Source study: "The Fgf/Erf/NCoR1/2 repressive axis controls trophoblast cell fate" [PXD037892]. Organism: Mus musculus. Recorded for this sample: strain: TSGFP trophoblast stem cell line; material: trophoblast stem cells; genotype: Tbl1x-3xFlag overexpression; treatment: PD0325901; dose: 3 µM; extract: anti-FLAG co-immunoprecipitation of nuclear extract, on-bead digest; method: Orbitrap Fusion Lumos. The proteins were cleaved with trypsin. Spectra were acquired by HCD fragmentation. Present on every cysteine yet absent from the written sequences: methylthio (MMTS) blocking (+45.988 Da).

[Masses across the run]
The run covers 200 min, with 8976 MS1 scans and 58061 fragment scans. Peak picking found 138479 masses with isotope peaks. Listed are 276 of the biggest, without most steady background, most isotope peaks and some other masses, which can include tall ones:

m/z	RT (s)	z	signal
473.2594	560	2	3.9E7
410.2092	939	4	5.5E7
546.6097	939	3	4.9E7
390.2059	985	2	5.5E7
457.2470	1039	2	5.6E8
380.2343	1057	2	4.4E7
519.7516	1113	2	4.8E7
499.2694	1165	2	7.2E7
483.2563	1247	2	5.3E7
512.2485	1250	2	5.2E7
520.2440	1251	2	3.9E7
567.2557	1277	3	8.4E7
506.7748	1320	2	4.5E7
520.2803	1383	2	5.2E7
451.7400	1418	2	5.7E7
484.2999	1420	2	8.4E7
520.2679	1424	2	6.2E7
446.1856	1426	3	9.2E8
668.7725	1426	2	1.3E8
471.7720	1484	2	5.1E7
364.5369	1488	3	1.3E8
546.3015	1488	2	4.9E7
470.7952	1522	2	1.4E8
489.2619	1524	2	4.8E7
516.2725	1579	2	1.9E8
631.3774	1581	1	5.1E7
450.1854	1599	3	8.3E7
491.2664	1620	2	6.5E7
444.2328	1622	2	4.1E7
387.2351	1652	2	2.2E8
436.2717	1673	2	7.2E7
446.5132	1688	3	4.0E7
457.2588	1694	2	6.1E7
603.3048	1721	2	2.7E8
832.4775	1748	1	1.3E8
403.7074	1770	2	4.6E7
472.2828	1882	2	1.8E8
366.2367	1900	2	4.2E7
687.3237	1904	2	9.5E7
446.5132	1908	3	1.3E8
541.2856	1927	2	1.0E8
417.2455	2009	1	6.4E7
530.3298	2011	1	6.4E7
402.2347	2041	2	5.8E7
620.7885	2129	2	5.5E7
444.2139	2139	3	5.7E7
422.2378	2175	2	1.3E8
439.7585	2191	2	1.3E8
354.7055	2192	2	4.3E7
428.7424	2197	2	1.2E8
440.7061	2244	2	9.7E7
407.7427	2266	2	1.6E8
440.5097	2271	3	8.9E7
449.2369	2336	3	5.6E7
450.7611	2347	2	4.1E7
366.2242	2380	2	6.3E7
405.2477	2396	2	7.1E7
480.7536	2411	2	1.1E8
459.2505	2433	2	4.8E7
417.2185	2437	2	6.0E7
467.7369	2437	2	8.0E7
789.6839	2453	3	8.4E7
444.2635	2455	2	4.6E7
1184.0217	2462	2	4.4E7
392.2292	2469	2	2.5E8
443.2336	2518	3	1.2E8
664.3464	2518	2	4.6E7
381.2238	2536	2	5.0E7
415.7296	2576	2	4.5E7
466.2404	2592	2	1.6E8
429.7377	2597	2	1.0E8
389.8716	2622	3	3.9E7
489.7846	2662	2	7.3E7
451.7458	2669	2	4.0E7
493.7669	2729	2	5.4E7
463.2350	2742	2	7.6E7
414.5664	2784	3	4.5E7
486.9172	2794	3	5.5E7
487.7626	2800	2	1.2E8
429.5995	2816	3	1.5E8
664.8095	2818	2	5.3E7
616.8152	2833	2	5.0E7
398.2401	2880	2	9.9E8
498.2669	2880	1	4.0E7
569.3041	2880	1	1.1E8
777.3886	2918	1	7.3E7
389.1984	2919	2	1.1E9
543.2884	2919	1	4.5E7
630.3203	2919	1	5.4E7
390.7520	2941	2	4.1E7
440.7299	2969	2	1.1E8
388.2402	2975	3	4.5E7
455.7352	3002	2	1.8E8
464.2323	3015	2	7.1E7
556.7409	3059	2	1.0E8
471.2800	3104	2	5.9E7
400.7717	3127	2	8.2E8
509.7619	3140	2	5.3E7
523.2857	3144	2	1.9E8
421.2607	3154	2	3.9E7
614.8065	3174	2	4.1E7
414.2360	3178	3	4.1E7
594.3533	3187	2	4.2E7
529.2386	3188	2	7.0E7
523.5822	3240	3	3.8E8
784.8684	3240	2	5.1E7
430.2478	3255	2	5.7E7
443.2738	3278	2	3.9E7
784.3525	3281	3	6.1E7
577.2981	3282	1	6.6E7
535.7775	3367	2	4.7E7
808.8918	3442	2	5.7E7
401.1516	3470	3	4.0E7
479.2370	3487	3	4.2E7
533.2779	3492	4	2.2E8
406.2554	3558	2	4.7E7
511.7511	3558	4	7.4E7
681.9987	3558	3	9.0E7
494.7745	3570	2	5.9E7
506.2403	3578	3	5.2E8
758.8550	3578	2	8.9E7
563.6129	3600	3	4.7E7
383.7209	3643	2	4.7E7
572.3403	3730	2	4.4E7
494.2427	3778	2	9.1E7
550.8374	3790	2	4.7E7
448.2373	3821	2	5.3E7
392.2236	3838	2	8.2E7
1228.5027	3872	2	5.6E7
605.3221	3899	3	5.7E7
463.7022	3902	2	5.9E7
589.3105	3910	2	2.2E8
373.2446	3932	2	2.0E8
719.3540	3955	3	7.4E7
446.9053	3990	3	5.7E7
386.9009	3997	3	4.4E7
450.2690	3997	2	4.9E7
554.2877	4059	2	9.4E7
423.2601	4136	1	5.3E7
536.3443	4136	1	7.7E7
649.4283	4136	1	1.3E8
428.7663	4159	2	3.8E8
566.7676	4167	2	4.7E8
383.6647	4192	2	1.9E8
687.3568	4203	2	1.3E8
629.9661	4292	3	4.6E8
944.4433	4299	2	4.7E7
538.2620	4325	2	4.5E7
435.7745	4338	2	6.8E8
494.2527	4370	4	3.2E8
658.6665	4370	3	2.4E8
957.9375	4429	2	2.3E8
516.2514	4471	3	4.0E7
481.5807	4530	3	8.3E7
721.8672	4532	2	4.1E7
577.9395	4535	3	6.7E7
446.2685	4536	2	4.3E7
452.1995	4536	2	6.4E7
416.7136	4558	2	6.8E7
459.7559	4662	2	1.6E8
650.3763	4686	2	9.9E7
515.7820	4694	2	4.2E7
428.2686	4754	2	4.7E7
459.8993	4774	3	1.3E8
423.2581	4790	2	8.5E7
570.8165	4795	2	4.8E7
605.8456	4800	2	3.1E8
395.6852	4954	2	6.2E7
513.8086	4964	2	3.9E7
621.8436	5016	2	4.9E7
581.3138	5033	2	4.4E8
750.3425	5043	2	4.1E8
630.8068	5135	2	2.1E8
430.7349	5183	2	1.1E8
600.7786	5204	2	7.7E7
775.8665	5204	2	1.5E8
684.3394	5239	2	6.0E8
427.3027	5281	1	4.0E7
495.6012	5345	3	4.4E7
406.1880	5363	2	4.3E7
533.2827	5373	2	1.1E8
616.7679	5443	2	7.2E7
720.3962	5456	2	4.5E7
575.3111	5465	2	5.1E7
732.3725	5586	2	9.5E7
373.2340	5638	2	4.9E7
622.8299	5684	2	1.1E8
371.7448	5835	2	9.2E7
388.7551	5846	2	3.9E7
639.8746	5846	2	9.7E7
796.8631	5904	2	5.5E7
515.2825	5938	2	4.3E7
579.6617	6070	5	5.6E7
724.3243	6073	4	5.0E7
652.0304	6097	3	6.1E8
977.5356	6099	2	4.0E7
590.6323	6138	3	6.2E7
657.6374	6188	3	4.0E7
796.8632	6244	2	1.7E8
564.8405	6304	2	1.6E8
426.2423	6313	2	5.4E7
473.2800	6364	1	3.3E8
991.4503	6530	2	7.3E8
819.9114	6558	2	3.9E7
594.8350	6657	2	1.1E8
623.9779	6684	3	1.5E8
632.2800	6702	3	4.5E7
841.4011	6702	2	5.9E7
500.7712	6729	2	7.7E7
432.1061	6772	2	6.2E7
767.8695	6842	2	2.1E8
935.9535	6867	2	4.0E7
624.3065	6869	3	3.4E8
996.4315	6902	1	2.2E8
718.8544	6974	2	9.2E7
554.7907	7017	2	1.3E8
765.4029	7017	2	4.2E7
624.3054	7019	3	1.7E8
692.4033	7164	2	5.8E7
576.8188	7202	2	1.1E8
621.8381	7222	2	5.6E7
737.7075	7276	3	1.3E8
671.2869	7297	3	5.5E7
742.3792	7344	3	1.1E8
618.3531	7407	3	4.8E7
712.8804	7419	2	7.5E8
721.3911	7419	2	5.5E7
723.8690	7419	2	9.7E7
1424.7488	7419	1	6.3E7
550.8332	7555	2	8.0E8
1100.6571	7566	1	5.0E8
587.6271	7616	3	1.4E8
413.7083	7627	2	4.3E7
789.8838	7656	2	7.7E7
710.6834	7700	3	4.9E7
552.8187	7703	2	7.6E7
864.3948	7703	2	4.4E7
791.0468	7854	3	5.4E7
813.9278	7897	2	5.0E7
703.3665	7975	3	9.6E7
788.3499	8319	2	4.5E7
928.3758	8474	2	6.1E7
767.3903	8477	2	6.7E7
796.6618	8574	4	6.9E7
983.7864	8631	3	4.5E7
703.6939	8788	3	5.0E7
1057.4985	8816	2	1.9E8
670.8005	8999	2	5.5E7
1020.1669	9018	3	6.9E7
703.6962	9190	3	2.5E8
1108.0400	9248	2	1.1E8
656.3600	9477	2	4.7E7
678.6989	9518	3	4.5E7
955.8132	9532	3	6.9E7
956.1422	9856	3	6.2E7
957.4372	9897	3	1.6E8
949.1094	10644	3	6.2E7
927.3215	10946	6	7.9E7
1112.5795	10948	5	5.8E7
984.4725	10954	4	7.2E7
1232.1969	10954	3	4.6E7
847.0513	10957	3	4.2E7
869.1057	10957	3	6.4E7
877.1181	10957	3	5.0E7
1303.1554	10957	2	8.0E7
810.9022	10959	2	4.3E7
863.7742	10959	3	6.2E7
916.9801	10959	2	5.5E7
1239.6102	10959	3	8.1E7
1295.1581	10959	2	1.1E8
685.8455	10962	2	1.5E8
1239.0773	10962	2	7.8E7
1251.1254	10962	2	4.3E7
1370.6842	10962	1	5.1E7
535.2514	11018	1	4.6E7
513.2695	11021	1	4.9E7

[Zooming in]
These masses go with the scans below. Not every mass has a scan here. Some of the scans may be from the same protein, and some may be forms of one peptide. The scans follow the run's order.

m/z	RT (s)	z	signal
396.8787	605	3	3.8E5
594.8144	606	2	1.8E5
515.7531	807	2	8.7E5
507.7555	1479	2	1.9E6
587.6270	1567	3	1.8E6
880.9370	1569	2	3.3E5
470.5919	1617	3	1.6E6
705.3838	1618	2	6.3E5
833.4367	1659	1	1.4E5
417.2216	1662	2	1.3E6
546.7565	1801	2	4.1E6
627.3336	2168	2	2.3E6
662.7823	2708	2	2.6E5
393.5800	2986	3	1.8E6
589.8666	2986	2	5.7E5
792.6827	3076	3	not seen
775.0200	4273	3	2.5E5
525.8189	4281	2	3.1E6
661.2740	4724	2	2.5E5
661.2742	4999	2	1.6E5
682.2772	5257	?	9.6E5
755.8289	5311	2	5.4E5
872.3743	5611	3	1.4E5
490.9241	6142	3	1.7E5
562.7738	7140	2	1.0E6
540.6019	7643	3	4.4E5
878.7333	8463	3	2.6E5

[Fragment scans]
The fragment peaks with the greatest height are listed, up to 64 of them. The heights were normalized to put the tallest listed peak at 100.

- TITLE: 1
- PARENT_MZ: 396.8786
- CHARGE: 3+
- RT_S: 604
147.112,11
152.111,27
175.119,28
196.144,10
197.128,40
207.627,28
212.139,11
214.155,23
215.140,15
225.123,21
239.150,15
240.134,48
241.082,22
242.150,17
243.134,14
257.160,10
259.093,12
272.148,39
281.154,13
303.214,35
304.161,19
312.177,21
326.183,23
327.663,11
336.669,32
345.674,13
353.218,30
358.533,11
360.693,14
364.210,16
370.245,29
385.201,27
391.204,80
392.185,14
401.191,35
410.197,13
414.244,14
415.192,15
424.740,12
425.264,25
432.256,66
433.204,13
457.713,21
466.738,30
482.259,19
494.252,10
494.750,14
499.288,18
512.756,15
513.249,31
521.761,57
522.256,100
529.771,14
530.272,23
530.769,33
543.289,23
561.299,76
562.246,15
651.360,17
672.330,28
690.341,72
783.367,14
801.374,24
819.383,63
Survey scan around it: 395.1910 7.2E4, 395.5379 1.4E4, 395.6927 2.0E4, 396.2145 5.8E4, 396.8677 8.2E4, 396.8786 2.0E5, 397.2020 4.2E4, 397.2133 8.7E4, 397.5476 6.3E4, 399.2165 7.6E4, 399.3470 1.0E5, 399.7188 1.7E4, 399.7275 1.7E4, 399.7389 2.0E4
Peptide call: KQLEEEERK
Assignment confidence: 99%
Other candidates: nothing close
From: M-phase phosphoprotein 6 (Mphosph6, Q9D1Q1)
What each peak is:
  147.112 y1
  303.214 y2
  152.111 y2 2+
  432.256 y3
  561.299 y4
  281.154 y4 2+
  690.341 y5
  345.674 y5 2+
  819.383 y6
  410.197 y6 2+
  466.738 y7 2+
  530.769 y8 2+
  257.160 b2
  370.245 b3
  499.288 b4
  521.761 b8 2+
  414.244 y3-H2O
  207.627 y3-H2O 2+
  543.289 y4-H2O
  272.148 y4-H2O 2+
  672.330 y5-H2O
  336.669 y5-H2O 2+
  801.374 y6-H2O
  401.191 y6-H2O 2+
  522.256 y8-NH3 2+
  239.150 b2-H2O
  240.134 b2-NH3
  353.218 b3-NH3
  482.259 b4-NH3
  512.756 b8-H2O 2+
  513.249 b8-NH3 2+
  391.204 p-NH3 3+
  214.155 internal-QL-CO
  215.140 internal-LE-CO
  225.123 internal-LE-H2O
  241.082 internal-EE-H2O
  242.150 internal-QL
  243.134 internal-LE
  259.093 internal-EE
  415.192 internal-EER

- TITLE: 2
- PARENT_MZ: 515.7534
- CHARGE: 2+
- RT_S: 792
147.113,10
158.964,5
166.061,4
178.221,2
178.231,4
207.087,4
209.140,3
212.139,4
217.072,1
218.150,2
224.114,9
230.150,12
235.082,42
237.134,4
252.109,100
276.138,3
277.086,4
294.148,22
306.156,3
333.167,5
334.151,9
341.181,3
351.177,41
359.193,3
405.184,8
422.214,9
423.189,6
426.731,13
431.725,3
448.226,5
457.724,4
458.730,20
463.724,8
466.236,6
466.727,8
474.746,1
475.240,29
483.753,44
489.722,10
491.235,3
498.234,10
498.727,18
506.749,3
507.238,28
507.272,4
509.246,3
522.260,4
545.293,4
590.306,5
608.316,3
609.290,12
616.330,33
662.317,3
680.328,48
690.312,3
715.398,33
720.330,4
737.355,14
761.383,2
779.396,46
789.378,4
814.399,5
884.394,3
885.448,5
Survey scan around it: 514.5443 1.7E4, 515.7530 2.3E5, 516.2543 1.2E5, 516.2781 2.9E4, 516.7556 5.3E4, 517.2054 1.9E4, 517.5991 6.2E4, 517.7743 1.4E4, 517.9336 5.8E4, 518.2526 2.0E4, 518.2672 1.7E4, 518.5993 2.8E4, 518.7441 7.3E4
Peptide call: NHVASVEM[Oxidation]K
Assignment confidence: 99%
Other candidates: nothing close
From: Targeting protein for Xklp2 (Tpx2, A2APB8)
What each peak is:
  147.113 y1
  294.148 y2
  423.189 y3
  522.260 y4
  609.290 y5
  680.328 y6
  779.396 y7
  458.730 y8 2+
  252.109 b2
  351.177 b3
  422.214 b4
  509.246 b5
  608.316 b6
  737.355 b7
  884.394 b8
  230.150 y2-CH4SO
  276.138 y2-H2O
  359.193 y3-CH4SO
  545.293 y5-CH4SO
  616.330 y6-CH4SO
  662.317 y6-H2O
  715.398 y7-CH4SO
  761.383 y7-H2O
  426.731 y8-CH4SO 2+
  235.082 b2-NH3
  333.167 b3-H2O
  334.151 b3-NH3
  405.184 b4-NH3
  491.235 b5-H2O
  590.306 b6-H2O
  720.330 b7-NH3
  224.114 a2
  483.753 p-CH4SO 2+
  506.749 p-H2O 2+
  507.238 p-NH3 2+
  209.140 internal-HV-CO
  237.134 internal-HV
  277.086 internal-EM[Oxidation]

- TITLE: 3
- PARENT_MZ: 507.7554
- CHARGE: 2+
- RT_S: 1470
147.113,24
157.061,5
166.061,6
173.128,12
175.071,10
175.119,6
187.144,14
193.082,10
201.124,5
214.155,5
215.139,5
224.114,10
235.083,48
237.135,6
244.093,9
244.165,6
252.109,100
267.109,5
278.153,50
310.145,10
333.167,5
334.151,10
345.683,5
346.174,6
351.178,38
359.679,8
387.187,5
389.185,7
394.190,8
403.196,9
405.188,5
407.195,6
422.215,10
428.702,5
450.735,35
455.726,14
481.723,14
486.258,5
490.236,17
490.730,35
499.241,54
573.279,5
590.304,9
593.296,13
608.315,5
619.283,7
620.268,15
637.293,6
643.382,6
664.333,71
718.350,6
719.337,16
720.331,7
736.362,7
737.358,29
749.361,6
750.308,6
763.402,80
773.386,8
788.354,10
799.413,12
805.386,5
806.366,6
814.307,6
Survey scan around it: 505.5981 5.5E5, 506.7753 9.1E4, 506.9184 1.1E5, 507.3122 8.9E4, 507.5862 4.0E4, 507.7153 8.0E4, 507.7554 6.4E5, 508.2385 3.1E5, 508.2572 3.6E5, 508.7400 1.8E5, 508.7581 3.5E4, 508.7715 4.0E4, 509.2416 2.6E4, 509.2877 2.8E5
Relative to scan 2, the neutral mass is about 16.00 Da lighter. Shared peaks include scan 2's b2, b3, b4, b6, b7 and y1. Moved by the same mass: scan 2's y2 to 278.153, y3 to 407.195, y5 to 593.296, y6 to 664.333, y7 to 763.402.
Peptide call: NHVASVEMK
Assignment confidence: 99%
Other candidates: nothing close
From: Targeting protein for Xklp2 (Tpx2, A2APB8)
What each peak is:
  147.113 y1
  278.153 y2
  407.195 y3
  593.296 y5
  664.333 y6
  763.402 y7
  450.735 y8 2+
  252.109 b2
  351.178 b3
  422.215 b4
  608.315 b6
  737.358 b7
  389.185 y3-H2O
  235.083 b2-NH3
  333.167 b3-H2O
  334.151 b3-NH3
  405.188 b4-NH3
  590.304 b6-H2O
  720.331 b7-NH3
  224.114 a2
  499.241 p-NH3 2+
  237.135 internal-HV
  387.187 internal-ASVE

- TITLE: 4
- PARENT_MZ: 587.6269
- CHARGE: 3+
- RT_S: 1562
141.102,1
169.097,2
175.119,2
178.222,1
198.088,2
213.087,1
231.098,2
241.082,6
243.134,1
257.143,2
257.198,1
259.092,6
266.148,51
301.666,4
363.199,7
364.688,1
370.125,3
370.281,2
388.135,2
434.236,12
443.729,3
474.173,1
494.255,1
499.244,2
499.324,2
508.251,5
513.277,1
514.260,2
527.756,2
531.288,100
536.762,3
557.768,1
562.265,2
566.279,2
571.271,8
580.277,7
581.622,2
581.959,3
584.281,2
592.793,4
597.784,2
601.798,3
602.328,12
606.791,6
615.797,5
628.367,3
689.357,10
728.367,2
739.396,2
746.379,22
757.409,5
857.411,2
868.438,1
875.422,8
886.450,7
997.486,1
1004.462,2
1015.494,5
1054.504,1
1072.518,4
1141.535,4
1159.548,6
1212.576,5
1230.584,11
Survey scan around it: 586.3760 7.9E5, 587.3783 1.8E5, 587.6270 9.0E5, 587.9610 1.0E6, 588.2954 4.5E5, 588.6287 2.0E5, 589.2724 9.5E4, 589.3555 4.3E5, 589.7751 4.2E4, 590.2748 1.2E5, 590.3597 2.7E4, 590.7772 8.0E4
Peptide call: KKLEEEEEGSAPATSR
Assignment confidence: 99%
Other candidates: nothing close
From: Targeting protein for Xklp2 (Tpx2, A2APB8)
What each peak is:
  175.119 y1
  363.199 y3
  434.236 y4
  531.288 y5
  266.148 y5 2+
  602.328 y6
  301.666 y6 2+
  689.357 y7
  746.379 y8
  875.422 y9
  1004.462 y10
  257.198 b2
  370.281 b3
  499.324 b4
  628.367 b5
  757.409 b6
  886.450 b7
  443.729 b7 2+
  1015.494 b8
  508.251 b8 2+
  1072.518 b9
  536.762 b9 2+
  1159.548 b10
  580.277 b10 2+
  1230.584 b11
  615.797 b11 2+
  513.277 y5-H2O
  514.260 y5-NH3
  257.143 y5-H2O 2+
  728.367 y8-H2O
  364.688 y8-H2O 2+
  857.411 y9-H2O
  739.396 b6-H2O
  868.438 b7-H2O
  997.486 b8-H2O
  499.244 b8-H2O 2+
  1054.504 b9-H2O
  527.756 b9-H2O 2+
  1141.535 b10-H2O
  571.271 b10-H2O 2+
  1212.576 b11-H2O
  606.791 b11-H2O 2+
  581.622 p-H2O 3+
  141.102 internal-AP-CO
  169.097 internal-AP
  231.098 internal-EE-CO
  241.082 internal-EE-H2O
  243.134 internal-LE
  259.092 internal-EE
  370.125 internal-EEE-H2O
  388.135 internal-EEE
  581.959 p-H2O 3+ iso1

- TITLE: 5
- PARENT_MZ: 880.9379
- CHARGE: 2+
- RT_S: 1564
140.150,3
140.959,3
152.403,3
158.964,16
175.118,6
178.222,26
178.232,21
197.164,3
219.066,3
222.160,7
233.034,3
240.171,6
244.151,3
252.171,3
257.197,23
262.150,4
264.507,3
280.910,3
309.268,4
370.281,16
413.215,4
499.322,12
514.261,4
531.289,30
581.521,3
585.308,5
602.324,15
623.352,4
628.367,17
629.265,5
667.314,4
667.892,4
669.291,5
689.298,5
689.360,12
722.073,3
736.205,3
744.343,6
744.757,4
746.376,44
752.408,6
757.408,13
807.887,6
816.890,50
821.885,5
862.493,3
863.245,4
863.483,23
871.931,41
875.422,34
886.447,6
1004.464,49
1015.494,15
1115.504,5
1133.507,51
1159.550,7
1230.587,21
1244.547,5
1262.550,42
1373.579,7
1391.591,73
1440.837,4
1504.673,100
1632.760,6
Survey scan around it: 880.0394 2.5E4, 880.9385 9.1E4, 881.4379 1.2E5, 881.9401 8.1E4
The same neutral mass as scan 4, in a different charge state and at about the same time. Recurring here: that scan's b11, y1, y5, y6, y7, y8, y9 and y10.
Peptide call: KKLEEEEEGSAPATSR
Assignment confidence: 99%
Other candidates: nothing close
From: Targeting protein for Xklp2 (Tpx2, A2APB8)
What each peak is:
  175.118 y1
  262.150 y2
  531.289 y5
  602.324 y6
  689.360 y7
  746.376 y8
  875.422 y9
  1004.464 y10
  1133.507 y11
  1262.550 y12
  1391.591 y13
  1504.673 y14
  1632.760 y15
  816.890 y15 2+
  257.197 b2
  370.281 b3
  499.322 b4
  628.367 b5
  757.408 b6
  886.447 b7
  1015.494 b8
  1159.550 b10
  1230.587 b11
  514.261 y5-NH3
  1115.504 y11-H2O
  1244.547 y12-H2O
  1373.579 y13-H2O
  807.887 y15-H2O 2+
  240.171 b2-NH3
  871.931 p-H2O 2+

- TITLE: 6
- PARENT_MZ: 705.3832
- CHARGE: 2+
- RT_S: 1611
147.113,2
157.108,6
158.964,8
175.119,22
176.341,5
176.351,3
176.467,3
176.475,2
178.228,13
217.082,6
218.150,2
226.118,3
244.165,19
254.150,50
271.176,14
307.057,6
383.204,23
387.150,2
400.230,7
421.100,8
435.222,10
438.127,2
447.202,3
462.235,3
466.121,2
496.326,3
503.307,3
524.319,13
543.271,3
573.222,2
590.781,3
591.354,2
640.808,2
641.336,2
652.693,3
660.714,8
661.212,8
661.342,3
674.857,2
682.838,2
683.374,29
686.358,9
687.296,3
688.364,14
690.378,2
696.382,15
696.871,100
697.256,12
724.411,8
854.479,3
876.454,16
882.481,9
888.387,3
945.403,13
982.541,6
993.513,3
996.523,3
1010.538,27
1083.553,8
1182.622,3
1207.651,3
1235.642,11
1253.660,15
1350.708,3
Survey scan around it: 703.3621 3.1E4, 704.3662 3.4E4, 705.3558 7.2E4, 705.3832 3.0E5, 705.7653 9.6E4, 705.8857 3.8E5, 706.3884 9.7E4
Peptide call: RAVSGNTPVQPQR
Assignment confidence: 99%
Other candidates: nothing close
From: Targeting protein for Xklp2 (Tpx2, A2APB8)
What each peak is:
  175.119 y1
  400.230 y3
  724.411 y6
  996.523 y9
  1083.553 y10
  1182.622 y11
  1253.660 y12
  686.358 b7
  882.481 b9
  1010.538 b10
  1235.642 b12
  157.108 y1-H2O
  383.204 y3-NH3
  993.513 b10-NH3
  854.479 a9
  982.541 a10
  1207.651 a12
  696.382 p-H2O 2+
  696.871 p-NH3 2+
  226.118 internal-QP

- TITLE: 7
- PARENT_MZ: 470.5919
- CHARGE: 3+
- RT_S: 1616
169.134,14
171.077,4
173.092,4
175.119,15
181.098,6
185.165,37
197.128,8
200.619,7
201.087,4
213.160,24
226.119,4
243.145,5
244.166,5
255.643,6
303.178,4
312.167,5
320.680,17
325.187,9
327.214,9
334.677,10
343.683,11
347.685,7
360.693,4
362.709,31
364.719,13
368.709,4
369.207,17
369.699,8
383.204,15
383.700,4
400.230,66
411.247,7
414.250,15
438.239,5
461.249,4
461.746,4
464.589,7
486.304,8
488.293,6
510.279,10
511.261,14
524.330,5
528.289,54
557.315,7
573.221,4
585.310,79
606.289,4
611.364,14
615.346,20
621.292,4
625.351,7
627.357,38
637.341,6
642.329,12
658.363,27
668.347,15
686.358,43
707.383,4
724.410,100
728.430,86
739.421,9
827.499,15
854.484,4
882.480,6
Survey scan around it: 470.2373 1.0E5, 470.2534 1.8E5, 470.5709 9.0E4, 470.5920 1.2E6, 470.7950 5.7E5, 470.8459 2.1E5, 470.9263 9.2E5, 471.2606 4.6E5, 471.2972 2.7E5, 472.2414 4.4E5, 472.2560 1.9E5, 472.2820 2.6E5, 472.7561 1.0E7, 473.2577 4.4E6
The same neutral mass as scan 6, in a different charge state and at about the same time. Shared peaks include that scan's b7, b9, y1, y3 and y6.
Peptide call: RAVSGNTPVQPQR
Assignment confidence: 99%
Other candidates: nothing close
From: Targeting protein for Xklp2 (Tpx2, A2APB8)
What each peak is:
  175.119 y1
  303.178 y2
  400.230 y3
  200.619 y3 2+
  528.289 y4
  627.357 y5
  724.410 y6
  362.709 y6 2+
  327.214 b3
  414.250 b4
  585.310 b6
  686.358 b7
  343.683 b7 2+
  882.480 b9
  383.204 y3-NH3
  510.279 y4-H2O
  511.261 y4-NH3
  707.383 y6-NH3
  461.249 y8-H2O 2+
  461.746 y8-NH3 2+
  668.347 b7-H2O
  334.677 b7-H2O 2+
  383.700 b8-NH3 2+
  557.315 a6
  658.363 a7
  854.484 a9
  464.589 p-H2O 3+
  169.134 internal-PV-CO
  197.128 internal-PV
  226.119 internal-QP
  325.187 internal-PVQ

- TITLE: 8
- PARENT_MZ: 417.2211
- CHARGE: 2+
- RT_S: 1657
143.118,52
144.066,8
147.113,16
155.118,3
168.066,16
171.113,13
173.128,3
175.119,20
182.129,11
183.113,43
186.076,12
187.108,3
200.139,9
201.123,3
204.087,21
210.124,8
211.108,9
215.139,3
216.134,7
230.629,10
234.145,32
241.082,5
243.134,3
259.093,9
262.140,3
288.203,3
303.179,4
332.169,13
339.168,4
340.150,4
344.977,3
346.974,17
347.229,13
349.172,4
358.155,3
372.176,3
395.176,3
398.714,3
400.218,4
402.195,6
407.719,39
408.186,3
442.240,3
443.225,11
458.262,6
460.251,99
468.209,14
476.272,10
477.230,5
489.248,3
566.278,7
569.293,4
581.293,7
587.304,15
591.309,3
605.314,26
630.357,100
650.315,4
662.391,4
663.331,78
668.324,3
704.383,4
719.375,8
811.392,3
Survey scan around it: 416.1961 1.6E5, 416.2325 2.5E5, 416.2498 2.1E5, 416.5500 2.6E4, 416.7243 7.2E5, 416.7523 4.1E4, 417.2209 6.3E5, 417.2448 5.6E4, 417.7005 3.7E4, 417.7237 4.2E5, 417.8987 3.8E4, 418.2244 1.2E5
Peptide call: GLSVQSDK
Assignment confidence: 95%
Other candidates: nothing close
From: NEDD4-binding protein 2-like 2 (N4bp2, F8VQG7)
What each peak is:
  147.113 y1
  262.140 y2
  349.172 y3
  477.230 y4
  663.331 y6
  332.169 y6 2+
  171.113 b2
  143.118 a2
Further peaks fit a co-eluting peptide: QVEELSK, charge 2, m/z 416.72; its peaks: y2 234.145, y3 347.229, y4 476.272, y5 605.314, y6 704.383

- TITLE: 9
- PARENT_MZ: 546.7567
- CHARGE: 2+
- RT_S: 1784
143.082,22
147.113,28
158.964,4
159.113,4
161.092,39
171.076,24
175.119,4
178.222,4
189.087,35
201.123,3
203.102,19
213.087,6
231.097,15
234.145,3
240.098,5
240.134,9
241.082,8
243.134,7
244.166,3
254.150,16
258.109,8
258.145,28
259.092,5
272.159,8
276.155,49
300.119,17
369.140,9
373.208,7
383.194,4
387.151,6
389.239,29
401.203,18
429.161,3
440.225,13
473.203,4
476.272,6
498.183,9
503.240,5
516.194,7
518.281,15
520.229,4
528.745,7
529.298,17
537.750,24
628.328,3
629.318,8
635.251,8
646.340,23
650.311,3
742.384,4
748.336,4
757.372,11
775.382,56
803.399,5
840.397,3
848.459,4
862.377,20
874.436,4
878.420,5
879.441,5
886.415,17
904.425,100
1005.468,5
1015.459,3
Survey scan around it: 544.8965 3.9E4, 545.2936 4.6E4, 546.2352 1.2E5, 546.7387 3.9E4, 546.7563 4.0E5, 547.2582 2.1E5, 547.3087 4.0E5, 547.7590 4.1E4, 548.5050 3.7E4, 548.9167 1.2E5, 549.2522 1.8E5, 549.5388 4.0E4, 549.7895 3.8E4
Peptide call: STEEQEIEK
Assignment confidence: 99%
Other candidates: nothing close
From: Targeting protein for Xklp2 (Tpx2, A2APB8)
What each peak is:
  147.113 y1
  276.155 y2
  389.239 y3
  518.281 y4
  646.340 y5
  775.382 y6
  904.425 y7
  1005.468 y8
  503.240 y8 2+
  189.087 b2
  258.145 y2-H2O
  628.328 y5-H2O
  629.318 y5-NH3
  757.372 y6-H2O
  886.415 y7-H2O
  171.076 b2-H2O
  300.119 b3-H2O
  429.161 b4-H2O
  161.092 a2
  537.750 p-H2O 2+
  203.102 internal-TE-CO
  213.087 internal-TE-H2O
  231.097 internal-TE
  240.098 internal-EQ-H2O
  241.082 internal-EE-H2O
  243.134 internal-EI
  258.109 internal-EQ
  259.092 internal-EE
  369.140 internal-EEQ-H2O
  387.151 internal-EEQ
  516.194 internal-EEQE

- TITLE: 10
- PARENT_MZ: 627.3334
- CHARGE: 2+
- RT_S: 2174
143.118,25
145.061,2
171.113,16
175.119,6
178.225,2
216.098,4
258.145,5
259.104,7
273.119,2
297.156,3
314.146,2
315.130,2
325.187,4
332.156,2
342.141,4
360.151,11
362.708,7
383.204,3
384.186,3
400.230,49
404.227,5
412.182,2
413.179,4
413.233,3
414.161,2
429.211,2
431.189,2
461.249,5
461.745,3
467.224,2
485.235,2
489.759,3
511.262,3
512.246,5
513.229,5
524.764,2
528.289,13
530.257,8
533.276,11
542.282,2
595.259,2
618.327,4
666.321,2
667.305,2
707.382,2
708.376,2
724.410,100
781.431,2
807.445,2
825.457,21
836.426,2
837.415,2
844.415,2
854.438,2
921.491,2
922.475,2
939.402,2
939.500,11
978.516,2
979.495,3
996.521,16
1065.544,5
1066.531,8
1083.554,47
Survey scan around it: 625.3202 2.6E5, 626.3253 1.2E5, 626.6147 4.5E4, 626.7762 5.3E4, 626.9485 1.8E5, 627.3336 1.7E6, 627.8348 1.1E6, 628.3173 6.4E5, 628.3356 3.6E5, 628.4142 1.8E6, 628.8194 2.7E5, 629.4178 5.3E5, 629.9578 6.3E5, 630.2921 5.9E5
Compared with scan 6, this peptide measures about 156.10 Da lighter. Shared peaks include scan 6's y1, y3, y6, y9 and y10. Shifted by that mass: that scan's b7 to 530.257 (b6 here), b10 to 854.438 (b9 here).
Peptide call: AVSGNTPVQPQR
Assignment confidence: 99%
Other candidates: nothing close
From: Targeting protein for Xklp2 (Tpx2, A2APB8)
What each peak is:
  175.119 y1
  400.230 y3
  528.289 y4
  724.410 y6
  362.708 y6 2+
  825.457 y7
  413.233 y7 2+
  939.500 y8
  996.521 y9
  1083.554 y10
  542.282 y10 2+
  171.113 b2
  258.145 b3
  429.211 b5
  530.257 b6
  854.438 b9
  383.204 y3-NH3
  511.262 y4-NH3
  707.382 y6-NH3
  807.445 y7-H2O
  404.227 y7-H2O 2+
  921.491 y8-H2O
  922.475 y8-NH3
  461.249 y8-H2O 2+
  461.745 y8-NH3 2+
  978.516 y9-H2O
  979.495 y9-NH3
  489.759 y9-H2O 2+
  1065.544 y10-H2O
  1066.531 y10-NH3
  533.276 y10-H2O 2+
  297.156 b4-H2O
  412.182 b5-NH3
  512.246 b6-H2O
  513.229 b6-NH3
  836.426 b9-H2O
  837.415 b9-NH3
  143.118 a2
  618.327 p-H2O 2+
  145.061 internal-SG
  216.098 internal-NT
  259.104 internal-SGN
  273.119 internal-GNT
  325.187 internal-PVQ
  360.151 internal-SGNT

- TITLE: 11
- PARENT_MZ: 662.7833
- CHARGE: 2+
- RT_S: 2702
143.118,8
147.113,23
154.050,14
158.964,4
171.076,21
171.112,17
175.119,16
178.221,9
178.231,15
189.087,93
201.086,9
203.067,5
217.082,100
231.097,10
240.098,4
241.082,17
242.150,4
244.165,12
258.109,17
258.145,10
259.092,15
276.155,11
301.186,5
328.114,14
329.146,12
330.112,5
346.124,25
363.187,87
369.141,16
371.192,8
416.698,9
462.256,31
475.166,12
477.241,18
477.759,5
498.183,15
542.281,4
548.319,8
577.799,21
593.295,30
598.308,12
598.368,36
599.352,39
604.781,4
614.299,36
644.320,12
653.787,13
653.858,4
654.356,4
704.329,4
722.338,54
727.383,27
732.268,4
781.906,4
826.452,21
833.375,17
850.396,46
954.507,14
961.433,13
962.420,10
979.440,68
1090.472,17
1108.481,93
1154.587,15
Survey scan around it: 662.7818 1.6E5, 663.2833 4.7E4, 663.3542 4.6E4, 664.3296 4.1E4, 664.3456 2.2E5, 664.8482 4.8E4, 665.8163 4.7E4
Peptide call: SEEEQEMVSEK
Assignment confidence: 99%
Other candidates: nothing close
From: NEDD4-binding protein 2-like 2 (N4bp2, F8VQG7)
What each peak is:
  147.113 y1
  276.155 y2
  363.187 y3
  462.256 y4
  593.295 y5
  722.338 y6
  850.396 y7
  979.440 y8
  1108.481 y9
  217.082 b2
  346.124 b3
  475.166 b4
  732.268 b6
  258.145 y2-H2O
  704.329 y6-H2O
  833.375 y7-NH3
  416.698 y7-H2O 2+
  961.433 y8-H2O
  962.420 y8-NH3
  1090.472 y9-H2O
  328.114 b3-H2O
  189.087 a2
  231.097 internal-EE-CO
  240.098 internal-EQ-H2O
  241.082 internal-EE-H2O
  258.109 internal-EQ
  259.092 internal-EE
Further peaks fit a co-eluting peptide: AVAEQVLHSQSR, charge 2, m/z 662.85; its peaks: b2 171.112, y1 175.119, b3 242.150, b4 371.192, y4 477.241, y5 614.299, y6 727.383, y7 826.452, y8 954.507, y10 1154.587

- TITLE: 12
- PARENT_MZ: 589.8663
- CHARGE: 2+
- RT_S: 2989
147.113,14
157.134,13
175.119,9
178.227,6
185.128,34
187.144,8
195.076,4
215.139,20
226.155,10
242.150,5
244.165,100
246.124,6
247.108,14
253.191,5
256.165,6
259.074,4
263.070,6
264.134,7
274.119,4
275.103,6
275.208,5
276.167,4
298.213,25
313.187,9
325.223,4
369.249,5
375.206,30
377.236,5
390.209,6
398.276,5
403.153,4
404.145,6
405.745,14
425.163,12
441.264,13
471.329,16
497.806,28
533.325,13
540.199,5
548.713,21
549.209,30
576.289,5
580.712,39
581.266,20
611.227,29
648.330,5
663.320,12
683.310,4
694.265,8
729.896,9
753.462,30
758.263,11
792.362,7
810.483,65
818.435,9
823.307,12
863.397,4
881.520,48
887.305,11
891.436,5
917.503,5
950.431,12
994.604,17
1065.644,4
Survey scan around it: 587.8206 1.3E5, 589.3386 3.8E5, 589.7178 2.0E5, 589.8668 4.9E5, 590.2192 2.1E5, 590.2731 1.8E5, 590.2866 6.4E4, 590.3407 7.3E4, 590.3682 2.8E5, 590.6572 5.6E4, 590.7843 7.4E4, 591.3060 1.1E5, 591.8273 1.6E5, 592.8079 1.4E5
Peptide call: LALAGPGQPVKK
Assignment confidence: 99%
Other candidates: nothing close
From: Targeting protein for Xklp2 (Tpx2, A2APB8)
What each peak is:
  147.113 y1
  275.208 y2
  471.329 y4
  753.462 y7
  377.236 y7 2+
  810.483 y8
  405.745 y8 2+
  881.520 y9
  441.264 y9 2+
  994.604 y10
  497.806 y10 2+
  1065.644 y11
  533.325 y11 2+
  185.128 b2
  298.213 b3
  369.249 b4
  157.134 a2
  242.150 internal-LAG
  256.165 internal-ALA
  313.187 internal-ALAG
  325.223 internal-PVK
Further peaks fit a co-eluting peptide: QYEM[Oxidation]GECTR, charge 2, m/z 589.72; its peaks: y1 175.119, y2 276.167, y3 425.163, y5 611.227, y6 758.263, y7 887.305

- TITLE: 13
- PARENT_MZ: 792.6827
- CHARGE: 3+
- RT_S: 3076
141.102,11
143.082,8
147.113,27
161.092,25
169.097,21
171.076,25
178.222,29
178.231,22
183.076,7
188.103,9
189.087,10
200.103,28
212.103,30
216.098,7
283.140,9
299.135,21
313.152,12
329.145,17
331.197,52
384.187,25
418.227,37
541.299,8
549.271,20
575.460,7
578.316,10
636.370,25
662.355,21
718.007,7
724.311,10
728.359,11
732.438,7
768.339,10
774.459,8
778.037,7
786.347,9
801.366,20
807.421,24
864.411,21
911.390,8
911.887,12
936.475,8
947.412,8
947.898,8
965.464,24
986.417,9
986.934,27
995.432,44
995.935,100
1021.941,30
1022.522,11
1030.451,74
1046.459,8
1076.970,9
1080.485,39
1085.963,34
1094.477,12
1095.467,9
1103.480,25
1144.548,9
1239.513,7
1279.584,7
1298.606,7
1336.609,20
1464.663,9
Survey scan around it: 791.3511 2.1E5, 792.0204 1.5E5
Peptide call: STQSENQHQGAQDTSDLMSPSK
Assignment confidence: 99%
Other candidates: nothing close
From: Integrator complex subunit 10 (Ints10, Q8K2A7)
What each peak is:
  147.113 y1
  331.197 y3
  418.227 y4
  549.271 y5
  662.355 y6
  864.411 y8
  965.464 y9
  1080.485 y10
  1279.584 y12
  1336.609 y13
  1464.663 y14
  801.366 y15 2+
  986.934 y18 2+
  1030.451 y19 2+
  1094.477 y20 2+
  189.087 b2
  1021.941 y19-NH3 2+
  1085.963 y20-NH3 2+
  171.076 b2-H2O
  299.135 b3-H2O
  161.092 a2
  188.103 internal-QS-CO
  200.103 internal-AQ
  216.098 internal-QS

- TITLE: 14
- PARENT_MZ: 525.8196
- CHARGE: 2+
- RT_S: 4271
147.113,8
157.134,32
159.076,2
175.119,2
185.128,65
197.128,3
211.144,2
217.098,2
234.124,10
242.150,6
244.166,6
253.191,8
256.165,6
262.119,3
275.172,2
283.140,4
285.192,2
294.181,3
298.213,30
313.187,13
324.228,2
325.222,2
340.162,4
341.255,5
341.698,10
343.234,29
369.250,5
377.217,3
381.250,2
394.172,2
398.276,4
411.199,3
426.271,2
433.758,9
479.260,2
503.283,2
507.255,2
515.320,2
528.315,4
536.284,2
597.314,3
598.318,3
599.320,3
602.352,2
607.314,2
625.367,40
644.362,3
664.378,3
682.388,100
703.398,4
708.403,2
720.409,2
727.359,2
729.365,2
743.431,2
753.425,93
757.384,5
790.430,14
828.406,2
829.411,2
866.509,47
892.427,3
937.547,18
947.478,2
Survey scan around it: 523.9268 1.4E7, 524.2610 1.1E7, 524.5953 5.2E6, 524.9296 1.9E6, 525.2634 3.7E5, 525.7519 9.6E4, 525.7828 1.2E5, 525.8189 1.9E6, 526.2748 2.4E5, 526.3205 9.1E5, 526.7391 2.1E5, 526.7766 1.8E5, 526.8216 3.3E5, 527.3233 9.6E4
Relative to scan 12, the neutral mass is about 128.09 Da lighter. Recurring here: scan 12's b2, b3, b4 and y1. Moved by the same mass, divided by the ion's charge: scan 12's y4 to 343.234 (y3 here), y7 to 625.367 (y6 here), y7 2+ to 313.187 (y6 2+ here), y8 to 682.388 (y7 here), y8 2+ to 341.698 (y7 2+ here).
Peptide call: LALAGPGQPVK
Assignment confidence: 99%
Other candidates: nothing close
From: Targeting protein for Xklp2 (Tpx2, A2APB8)
What each peak is:
  147.113 y1
  343.234 y3
  528.315 y5
  625.367 y6
  313.187 y6 2+
  682.388 y7
  341.698 y7 2+
  753.425 y8
  377.217 y8 2+
  866.509 y9
  433.758 y9 2+
  937.547 y10
  185.128 b2
  298.213 b3
  369.250 b4
  426.271 b5
  708.403 b8
  325.222 y3-H2O
  157.134 a2
  341.255 a4
  398.276 a5
  197.128 internal-PV
  242.150 internal-LAG
  256.165 internal-ALA
  283.140 internal-PGQ
  340.162 internal-GPGQ
  479.260 internal-PGQPV

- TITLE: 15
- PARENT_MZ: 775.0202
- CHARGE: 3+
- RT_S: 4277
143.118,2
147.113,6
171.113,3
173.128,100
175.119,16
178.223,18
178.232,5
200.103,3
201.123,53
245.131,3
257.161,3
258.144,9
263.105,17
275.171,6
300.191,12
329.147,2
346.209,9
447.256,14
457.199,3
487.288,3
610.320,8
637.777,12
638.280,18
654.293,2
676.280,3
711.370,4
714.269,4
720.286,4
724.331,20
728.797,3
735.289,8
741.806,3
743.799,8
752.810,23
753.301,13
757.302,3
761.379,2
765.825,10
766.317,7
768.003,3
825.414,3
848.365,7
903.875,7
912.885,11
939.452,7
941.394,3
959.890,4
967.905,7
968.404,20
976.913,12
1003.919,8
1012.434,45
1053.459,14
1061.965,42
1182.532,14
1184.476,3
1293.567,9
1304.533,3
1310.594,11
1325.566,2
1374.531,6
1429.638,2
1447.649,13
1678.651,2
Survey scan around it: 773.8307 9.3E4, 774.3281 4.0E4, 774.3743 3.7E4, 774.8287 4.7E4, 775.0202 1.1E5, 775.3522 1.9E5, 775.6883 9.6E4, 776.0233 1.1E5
Peptide call: TVVAQECVHQNENNTYTAQK
Assignment confidence: 99%
Other candidates: nothing close
From: NEDD4-binding protein 2-like 2 (N4bp2, F8VQG7)
What each peak is:
  147.113 y1
  275.171 y2
  346.209 y3
  447.256 y4
  610.320 y5
  711.370 y6
  825.414 y7
  939.452 y8
  1182.532 y10
  1310.594 y11
  1447.649 y12
  724.331 y12 2+
  848.365 y14 2+
  912.885 y15 2+
  976.913 y16 2+
  1012.434 y17 2+
  1061.965 y18 2+
  201.123 b2
  300.191 b3
  257.161 y2-H2O
  258.144 y2-NH3
  1293.567 y11-NH3
  1429.638 y12-H2O
  903.875 y15-H2O 2+
  967.905 y16-H2O 2+
  968.404 y16-NH3 2+
  1003.919 y17-NH3 2+
  1053.459 y18-NH3 2+
  173.128 a2
  143.118 internal-VA-CO
  171.113 internal-VA
  200.103 internal-AQ
  329.147 internal-AQE

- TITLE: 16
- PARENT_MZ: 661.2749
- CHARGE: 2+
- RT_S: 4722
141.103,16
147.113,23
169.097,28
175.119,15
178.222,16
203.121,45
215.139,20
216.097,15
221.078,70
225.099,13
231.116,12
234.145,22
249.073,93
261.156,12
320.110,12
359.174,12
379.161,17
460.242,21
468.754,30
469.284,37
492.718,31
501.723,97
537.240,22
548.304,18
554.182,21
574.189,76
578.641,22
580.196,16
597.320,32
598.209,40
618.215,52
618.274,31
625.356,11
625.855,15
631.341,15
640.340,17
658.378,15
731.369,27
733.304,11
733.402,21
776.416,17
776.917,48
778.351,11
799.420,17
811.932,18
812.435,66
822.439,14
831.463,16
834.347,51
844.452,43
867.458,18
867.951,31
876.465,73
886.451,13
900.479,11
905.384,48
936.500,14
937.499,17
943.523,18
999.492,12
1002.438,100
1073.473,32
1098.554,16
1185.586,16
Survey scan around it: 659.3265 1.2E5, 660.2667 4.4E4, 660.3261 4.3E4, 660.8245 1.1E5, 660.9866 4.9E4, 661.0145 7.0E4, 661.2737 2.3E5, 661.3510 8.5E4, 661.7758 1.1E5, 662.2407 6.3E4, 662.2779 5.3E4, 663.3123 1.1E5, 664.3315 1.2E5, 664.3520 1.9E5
Peptide call: CVAPATDCPPQK
Assignment confidence: 99%
Other candidates: nothing close
From: Targeting protein for Xklp2 (Tpx2, A2APB8)
What each peak is:
  147.113 y1
  618.274 y5
  733.304 y6
  834.347 y7
  905.384 y8
  1002.438 y9
  501.723 y9 2+
  1073.473 y10
  537.240 y10 2+
  249.073 b2
  320.110 b3
  492.718 y9-H2O 2+
  221.078 a2

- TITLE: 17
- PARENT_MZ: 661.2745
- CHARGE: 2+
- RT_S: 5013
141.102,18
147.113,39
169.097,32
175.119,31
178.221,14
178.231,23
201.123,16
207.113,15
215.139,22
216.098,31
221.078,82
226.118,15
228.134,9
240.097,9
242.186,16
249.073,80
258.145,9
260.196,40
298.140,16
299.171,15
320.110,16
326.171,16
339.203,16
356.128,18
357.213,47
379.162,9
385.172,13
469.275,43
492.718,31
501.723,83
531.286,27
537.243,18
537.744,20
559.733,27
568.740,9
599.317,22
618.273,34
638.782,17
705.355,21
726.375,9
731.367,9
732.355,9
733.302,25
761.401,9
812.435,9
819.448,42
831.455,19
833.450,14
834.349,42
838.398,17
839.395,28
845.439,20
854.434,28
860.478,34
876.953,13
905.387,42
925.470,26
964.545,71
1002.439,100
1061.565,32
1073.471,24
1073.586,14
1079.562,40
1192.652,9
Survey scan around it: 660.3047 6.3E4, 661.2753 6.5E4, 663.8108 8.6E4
Same precursor as scan 16, but 5 min later. Recurring here: scan 16's y5, y6, y7, y8, y9, y9 2+, y10 and y10 2+.
Peptide call: CVAPATDCPPQK
Assignment confidence: 99%
Other candidates: nothing close
From: Targeting protein for Xklp2 (Tpx2, A2APB8)
What each peak is:
  147.113 y1
  469.275 y4
  618.273 y5
  733.302 y6
  834.349 y7
  905.387 y8
  1002.439 y9
  501.723 y9 2+
  1073.471 y10
  537.243 y10 2+
  249.073 b2
  320.110 b3
  258.145 y2-NH3
  492.718 y9-H2O 2+
  221.078 a2
  339.203 internal-VAPA
  385.172 internal-PATD
  537.744 y10 2+ iso1
Further peaks fit a co-eluting peptide: KLDPELHLDIK, charge 2, m/z 660.88; its peaks: b2 242.186, y2 260.196, b3 357.213, b7 833.450, y8 964.545, b9 1061.565, y10 1192.652

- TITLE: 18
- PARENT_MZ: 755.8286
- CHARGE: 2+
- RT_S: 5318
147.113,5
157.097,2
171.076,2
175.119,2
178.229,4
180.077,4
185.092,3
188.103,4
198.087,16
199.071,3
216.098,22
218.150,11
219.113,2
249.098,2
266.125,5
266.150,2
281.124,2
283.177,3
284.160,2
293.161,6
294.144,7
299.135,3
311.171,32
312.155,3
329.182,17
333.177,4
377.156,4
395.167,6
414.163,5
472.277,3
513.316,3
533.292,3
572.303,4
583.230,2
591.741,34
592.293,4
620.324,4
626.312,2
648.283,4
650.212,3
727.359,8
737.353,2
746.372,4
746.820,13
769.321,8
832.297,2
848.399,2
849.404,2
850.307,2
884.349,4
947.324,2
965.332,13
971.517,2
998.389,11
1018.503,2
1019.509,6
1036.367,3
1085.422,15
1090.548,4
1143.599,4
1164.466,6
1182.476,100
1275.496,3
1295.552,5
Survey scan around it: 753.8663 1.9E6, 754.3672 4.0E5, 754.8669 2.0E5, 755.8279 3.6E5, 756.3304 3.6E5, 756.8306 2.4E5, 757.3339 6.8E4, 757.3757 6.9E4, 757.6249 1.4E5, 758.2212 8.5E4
Peptide call: QSIPSNDCSSLDAK
Assignment confidence: 99%
Other candidates: nothing close
From: Targeting protein for Xklp2 (Tpx2, A2APB8)
What each peak is:
  147.113 y1
  218.150 y2
  333.177 y3
  533.292 y5
  620.324 y6
  769.321 y7
  884.349 y8
  998.389 y9
  1085.422 y10
  1182.476 y11
  591.741 y11 2+
  1295.552 y12
  648.283 y12 2+
  216.098 b2
  329.182 b3
  1164.466 y11-H2O
  583.230 y11-NH3 2+
  198.087 b2-H2O
  199.071 b2-NH3
  311.171 b3-H2O
  312.155 b3-NH3
  1275.496 b12-H2O
  188.103 a2
  746.820 p-H2O 2+
  157.097 internal-PS-CO
  185.092 internal-PS
  281.124 internal-PSN-H2O
  299.135 internal-PSN
  414.163 internal-PSND

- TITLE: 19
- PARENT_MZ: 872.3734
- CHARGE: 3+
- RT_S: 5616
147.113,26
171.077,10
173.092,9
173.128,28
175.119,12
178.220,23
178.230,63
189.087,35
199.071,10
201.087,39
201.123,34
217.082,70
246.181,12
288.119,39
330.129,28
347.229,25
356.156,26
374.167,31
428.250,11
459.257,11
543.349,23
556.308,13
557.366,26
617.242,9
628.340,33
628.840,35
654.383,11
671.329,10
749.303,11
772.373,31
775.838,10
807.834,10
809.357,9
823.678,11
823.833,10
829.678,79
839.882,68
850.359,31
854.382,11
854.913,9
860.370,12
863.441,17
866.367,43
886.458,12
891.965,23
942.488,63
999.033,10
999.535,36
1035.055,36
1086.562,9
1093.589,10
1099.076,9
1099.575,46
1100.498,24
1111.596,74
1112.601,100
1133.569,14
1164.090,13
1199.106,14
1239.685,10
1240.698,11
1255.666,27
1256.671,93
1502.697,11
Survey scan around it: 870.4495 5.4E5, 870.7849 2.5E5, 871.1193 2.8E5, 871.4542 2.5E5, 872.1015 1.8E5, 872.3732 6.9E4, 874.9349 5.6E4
Peptide call: no confident match

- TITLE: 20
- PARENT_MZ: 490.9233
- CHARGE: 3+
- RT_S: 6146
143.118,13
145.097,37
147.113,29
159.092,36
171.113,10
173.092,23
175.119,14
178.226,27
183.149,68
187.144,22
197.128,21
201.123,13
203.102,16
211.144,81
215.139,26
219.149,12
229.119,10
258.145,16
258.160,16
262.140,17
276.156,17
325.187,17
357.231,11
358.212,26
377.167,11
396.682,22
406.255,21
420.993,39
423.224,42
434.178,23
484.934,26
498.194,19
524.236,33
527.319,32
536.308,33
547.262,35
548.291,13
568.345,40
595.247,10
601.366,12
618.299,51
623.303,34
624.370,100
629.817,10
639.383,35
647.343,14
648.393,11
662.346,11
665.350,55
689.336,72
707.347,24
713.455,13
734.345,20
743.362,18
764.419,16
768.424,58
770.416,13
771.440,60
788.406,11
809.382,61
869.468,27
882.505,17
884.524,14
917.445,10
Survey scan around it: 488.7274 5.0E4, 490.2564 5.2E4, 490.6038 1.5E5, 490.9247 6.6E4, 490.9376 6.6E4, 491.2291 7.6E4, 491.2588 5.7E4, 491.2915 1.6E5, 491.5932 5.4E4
Peptide call: EANHLAAVEIFEK
Assignment confidence: 99%
Other candidates: nothing close
From: NEDD4-binding protein 2-like 2 (N4bp2, F8VQG7)
What each peak is:
  147.113 y1
  276.156 y2
  423.224 y3
  536.308 y4
  665.350 y5
  764.419 y6
  707.347 b7
  258.145 y2-H2O
  647.343 y5-H2O
  434.178 b4-H2O
  547.262 b5-H2O
  618.299 b6-H2O
  689.336 b7-H2O
  788.406 b8-H2O
  917.445 b9-H2O
  173.092 a2
Further peaks fit a co-eluting peptide: TAWVFDDK, charge 2, m/z 491.24; its peaks: y2 262.140, y3 377.167, y4 524.236, y5 623.303, y6 809.382

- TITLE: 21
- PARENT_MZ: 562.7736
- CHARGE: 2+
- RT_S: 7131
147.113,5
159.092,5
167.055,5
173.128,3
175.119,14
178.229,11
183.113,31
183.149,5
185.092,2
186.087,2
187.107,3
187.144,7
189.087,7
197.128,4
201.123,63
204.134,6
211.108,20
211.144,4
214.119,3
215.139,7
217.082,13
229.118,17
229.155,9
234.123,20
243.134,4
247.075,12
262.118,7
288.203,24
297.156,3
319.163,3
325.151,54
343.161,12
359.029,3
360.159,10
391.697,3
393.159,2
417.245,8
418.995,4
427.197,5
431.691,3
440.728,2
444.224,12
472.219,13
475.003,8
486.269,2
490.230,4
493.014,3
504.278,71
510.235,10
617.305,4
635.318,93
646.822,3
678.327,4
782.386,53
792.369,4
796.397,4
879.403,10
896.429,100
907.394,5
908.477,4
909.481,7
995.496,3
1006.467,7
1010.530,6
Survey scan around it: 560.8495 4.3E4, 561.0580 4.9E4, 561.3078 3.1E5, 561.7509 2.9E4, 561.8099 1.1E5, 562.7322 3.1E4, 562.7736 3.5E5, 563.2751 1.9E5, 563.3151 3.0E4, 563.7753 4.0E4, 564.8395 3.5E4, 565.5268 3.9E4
Peptide call: EVNFMSELR
Assignment confidence: 99%
Other candidates: nothing close
From: Targeting protein for Xklp2 (Tpx2, A2APB8)
What each peak is:
  175.119 y1
  288.203 y2
  417.245 y3
  504.278 y4
  635.318 y5
  782.386 y6
  391.697 y6 2+
  896.429 y7
  995.496 y8
  229.118 b2
  343.161 b3
  490.230 b4
  486.269 y4-H2O
  617.305 y5-H2O
  879.403 y7-NH3
  211.108 b2-H2O
  325.151 b3-H2O
  472.219 b4-H2O
  201.123 a2
  189.087 internal-SE-CO
  214.119 internal-VN
  215.139 internal-EL-CO
  217.082 internal-SE
  234.123 internal-NF-CO
  243.134 internal-EL
  262.118 internal-NF
  393.159 internal-NFM

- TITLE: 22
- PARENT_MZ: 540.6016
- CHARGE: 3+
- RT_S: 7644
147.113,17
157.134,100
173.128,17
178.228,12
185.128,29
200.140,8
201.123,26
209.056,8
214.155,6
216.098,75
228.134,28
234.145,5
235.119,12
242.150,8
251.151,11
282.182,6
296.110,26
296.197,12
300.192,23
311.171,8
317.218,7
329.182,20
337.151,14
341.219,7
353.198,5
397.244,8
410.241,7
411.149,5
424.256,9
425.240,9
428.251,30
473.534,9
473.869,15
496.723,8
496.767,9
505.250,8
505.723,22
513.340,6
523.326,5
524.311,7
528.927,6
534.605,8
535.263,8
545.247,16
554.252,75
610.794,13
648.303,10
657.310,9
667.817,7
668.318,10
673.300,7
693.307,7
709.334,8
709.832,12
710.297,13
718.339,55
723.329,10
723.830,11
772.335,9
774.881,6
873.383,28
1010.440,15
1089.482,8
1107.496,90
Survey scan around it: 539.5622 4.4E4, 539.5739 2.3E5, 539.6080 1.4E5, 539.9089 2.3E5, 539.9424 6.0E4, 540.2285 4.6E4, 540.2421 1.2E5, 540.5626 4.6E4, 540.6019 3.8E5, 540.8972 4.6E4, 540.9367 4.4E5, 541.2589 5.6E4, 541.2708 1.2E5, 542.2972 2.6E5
Peptide call: ALTNLPHTDFTLCK
Assignment confidence: 99%
Other candidates: nothing close
From: Eukaryotic translation initiation factor 3 subunit K (Eif3k, Q9DBZ5)
What each peak is:
  147.113 y1
  296.110 y2
  657.310 y5
  772.335 y6
  873.383 y7
  1010.440 y8
  505.723 y8 2+
  1107.496 y9
  554.252 y9 2+
  610.794 y10 2+
  667.817 y11 2+
  718.339 y12 2+
  774.881 y13 2+
  185.128 b2
  496.723 y8-H2O 2+
  1089.482 y9-H2O
  545.247 y9-H2O 2+
  709.334 y12-H2O 2+
  709.832 y12-NH3 2+
  157.134 a2
  200.140 internal-NL-CO
  216.098 internal-TN
  228.134 internal-NL
  235.119 internal-PH
  311.171 internal-LTN-H2O
  329.182 internal-LTN
  668.318 y11 2+ iso1

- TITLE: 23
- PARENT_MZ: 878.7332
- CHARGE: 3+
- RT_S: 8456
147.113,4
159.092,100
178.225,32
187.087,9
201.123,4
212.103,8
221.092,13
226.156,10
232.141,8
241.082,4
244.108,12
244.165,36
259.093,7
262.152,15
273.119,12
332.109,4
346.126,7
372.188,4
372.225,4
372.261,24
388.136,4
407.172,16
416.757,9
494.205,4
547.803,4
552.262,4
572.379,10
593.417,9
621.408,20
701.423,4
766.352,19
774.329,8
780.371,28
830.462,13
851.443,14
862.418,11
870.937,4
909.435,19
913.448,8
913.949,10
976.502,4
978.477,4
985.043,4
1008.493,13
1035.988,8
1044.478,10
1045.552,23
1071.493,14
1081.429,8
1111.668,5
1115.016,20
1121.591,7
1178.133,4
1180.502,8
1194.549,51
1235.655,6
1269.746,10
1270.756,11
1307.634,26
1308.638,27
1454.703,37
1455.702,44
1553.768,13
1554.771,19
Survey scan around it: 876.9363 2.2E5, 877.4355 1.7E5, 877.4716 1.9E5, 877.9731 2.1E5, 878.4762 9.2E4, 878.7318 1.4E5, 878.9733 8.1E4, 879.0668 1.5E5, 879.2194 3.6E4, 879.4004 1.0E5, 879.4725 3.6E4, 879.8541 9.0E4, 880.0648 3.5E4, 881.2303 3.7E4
Peptide call: YGWSADESGQVFICSQEESIKPK
Assignment confidence: 99%
Other candidates: nothing close
From: Eukaryotic translation initiation factor 3 subunit K (Eif3k, Q9DBZ5)
What each peak is:
  147.113 y1
  244.165 y2
  372.261 y3
  572.379 y5
  701.423 y6
  830.462 y7
  1045.552 y9
  1194.549 y10
  1307.634 y11
  1454.703 y12
  1553.768 y13
  913.448 y16 2+
  221.092 b2
  407.172 b3
  494.205 b4
  1081.429 b10
  1180.502 b11
  226.156 y2-H2O
  201.123 internal-SI
  241.082 internal-EE-H2O
  244.108 internal-GW
  259.093 internal-EE
  273.119 internal-SGQ
  332.109 internal-DES
  346.126 internal-EES
  372.188 internal-SGQV
  159.092 immonium W
  913.949 y16 2+ iso1
  1308.638 y11 iso1
  1455.702 y12 iso1
  1554.771 y13 iso1

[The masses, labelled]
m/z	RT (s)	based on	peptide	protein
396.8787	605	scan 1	KQLEEEERK	Mphosph6
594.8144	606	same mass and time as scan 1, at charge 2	KQLEEEERK	Mphosph6
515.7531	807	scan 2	NHVASVEM[Oxidation]K	Tpx2
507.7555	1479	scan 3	NHVASVEMK	Tpx2
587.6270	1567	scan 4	KKLEEEEEGSAPATSR	Tpx2
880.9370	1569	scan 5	KKLEEEEEGSAPATSR	Tpx2
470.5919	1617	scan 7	RAVSGNTPVQPQR	Tpx2
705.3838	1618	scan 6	RAVSGNTPVQPQR	Tpx2
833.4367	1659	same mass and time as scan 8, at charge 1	GLSVQSDK	N4bp2
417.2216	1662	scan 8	GLSVQSDK	N4bp2
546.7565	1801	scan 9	STEEQEIEK	Tpx2
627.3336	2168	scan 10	AVSGNTPVQPQR	Tpx2
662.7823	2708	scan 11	SEEEQEMVSEK	N4bp2
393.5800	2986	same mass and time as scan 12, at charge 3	LALAGPGQPVKK	Tpx2
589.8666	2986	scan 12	LALAGPGQPVKK	Tpx2
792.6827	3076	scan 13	STQSENQHQGAQDTSDLMSPSK	Ints10
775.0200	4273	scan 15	TVVAQECVHQNENNTYTAQK	N4bp2
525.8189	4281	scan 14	LALAGPGQPVK	Tpx2
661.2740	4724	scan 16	CVAPATDCPPQK	Tpx2
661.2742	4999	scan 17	CVAPATDCPPQK	Tpx2
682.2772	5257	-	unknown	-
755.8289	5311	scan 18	QSIPSNDCSSLDAK	Tpx2
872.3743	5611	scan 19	unknown	-
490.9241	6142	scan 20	EANHLAAVEIFEK	N4bp2
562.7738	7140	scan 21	EVNFMSELR	Tpx2
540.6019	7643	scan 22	ALTNLPHTDFTLCK	Eif3k
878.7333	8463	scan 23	YGWSADESGQVFICSQEESIKPK	Eif3k

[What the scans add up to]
- Scans 2, 3, 4, 5, 6, 7, 9, 10, 12, 14, 16, 17, 18 and 21: 10 peptides of Targeting protein for Xklp2 (Tpx2, A2APB8). These scans cover residues 93-119, 136-144, 148-159, 167-182, 211-219, 240-251 and 282-290 of its 745 residues.
- Scans 8, 11, 15 and 20: 4 peptides of NEDD4-binding protein 2-like 2 (N4bp2, F8VQG7). These scans cover residues 618-628, 729-736, 1479-1498 and 1576-1588 of its 1678 residues.
- Scans 22 and 23: 2 peptides of Eukaryotic translation initiation factor 3 subunit K (Eif3k, Q9DBZ5). These scans cover residues 73-86 and 177-199 of its 218 residues.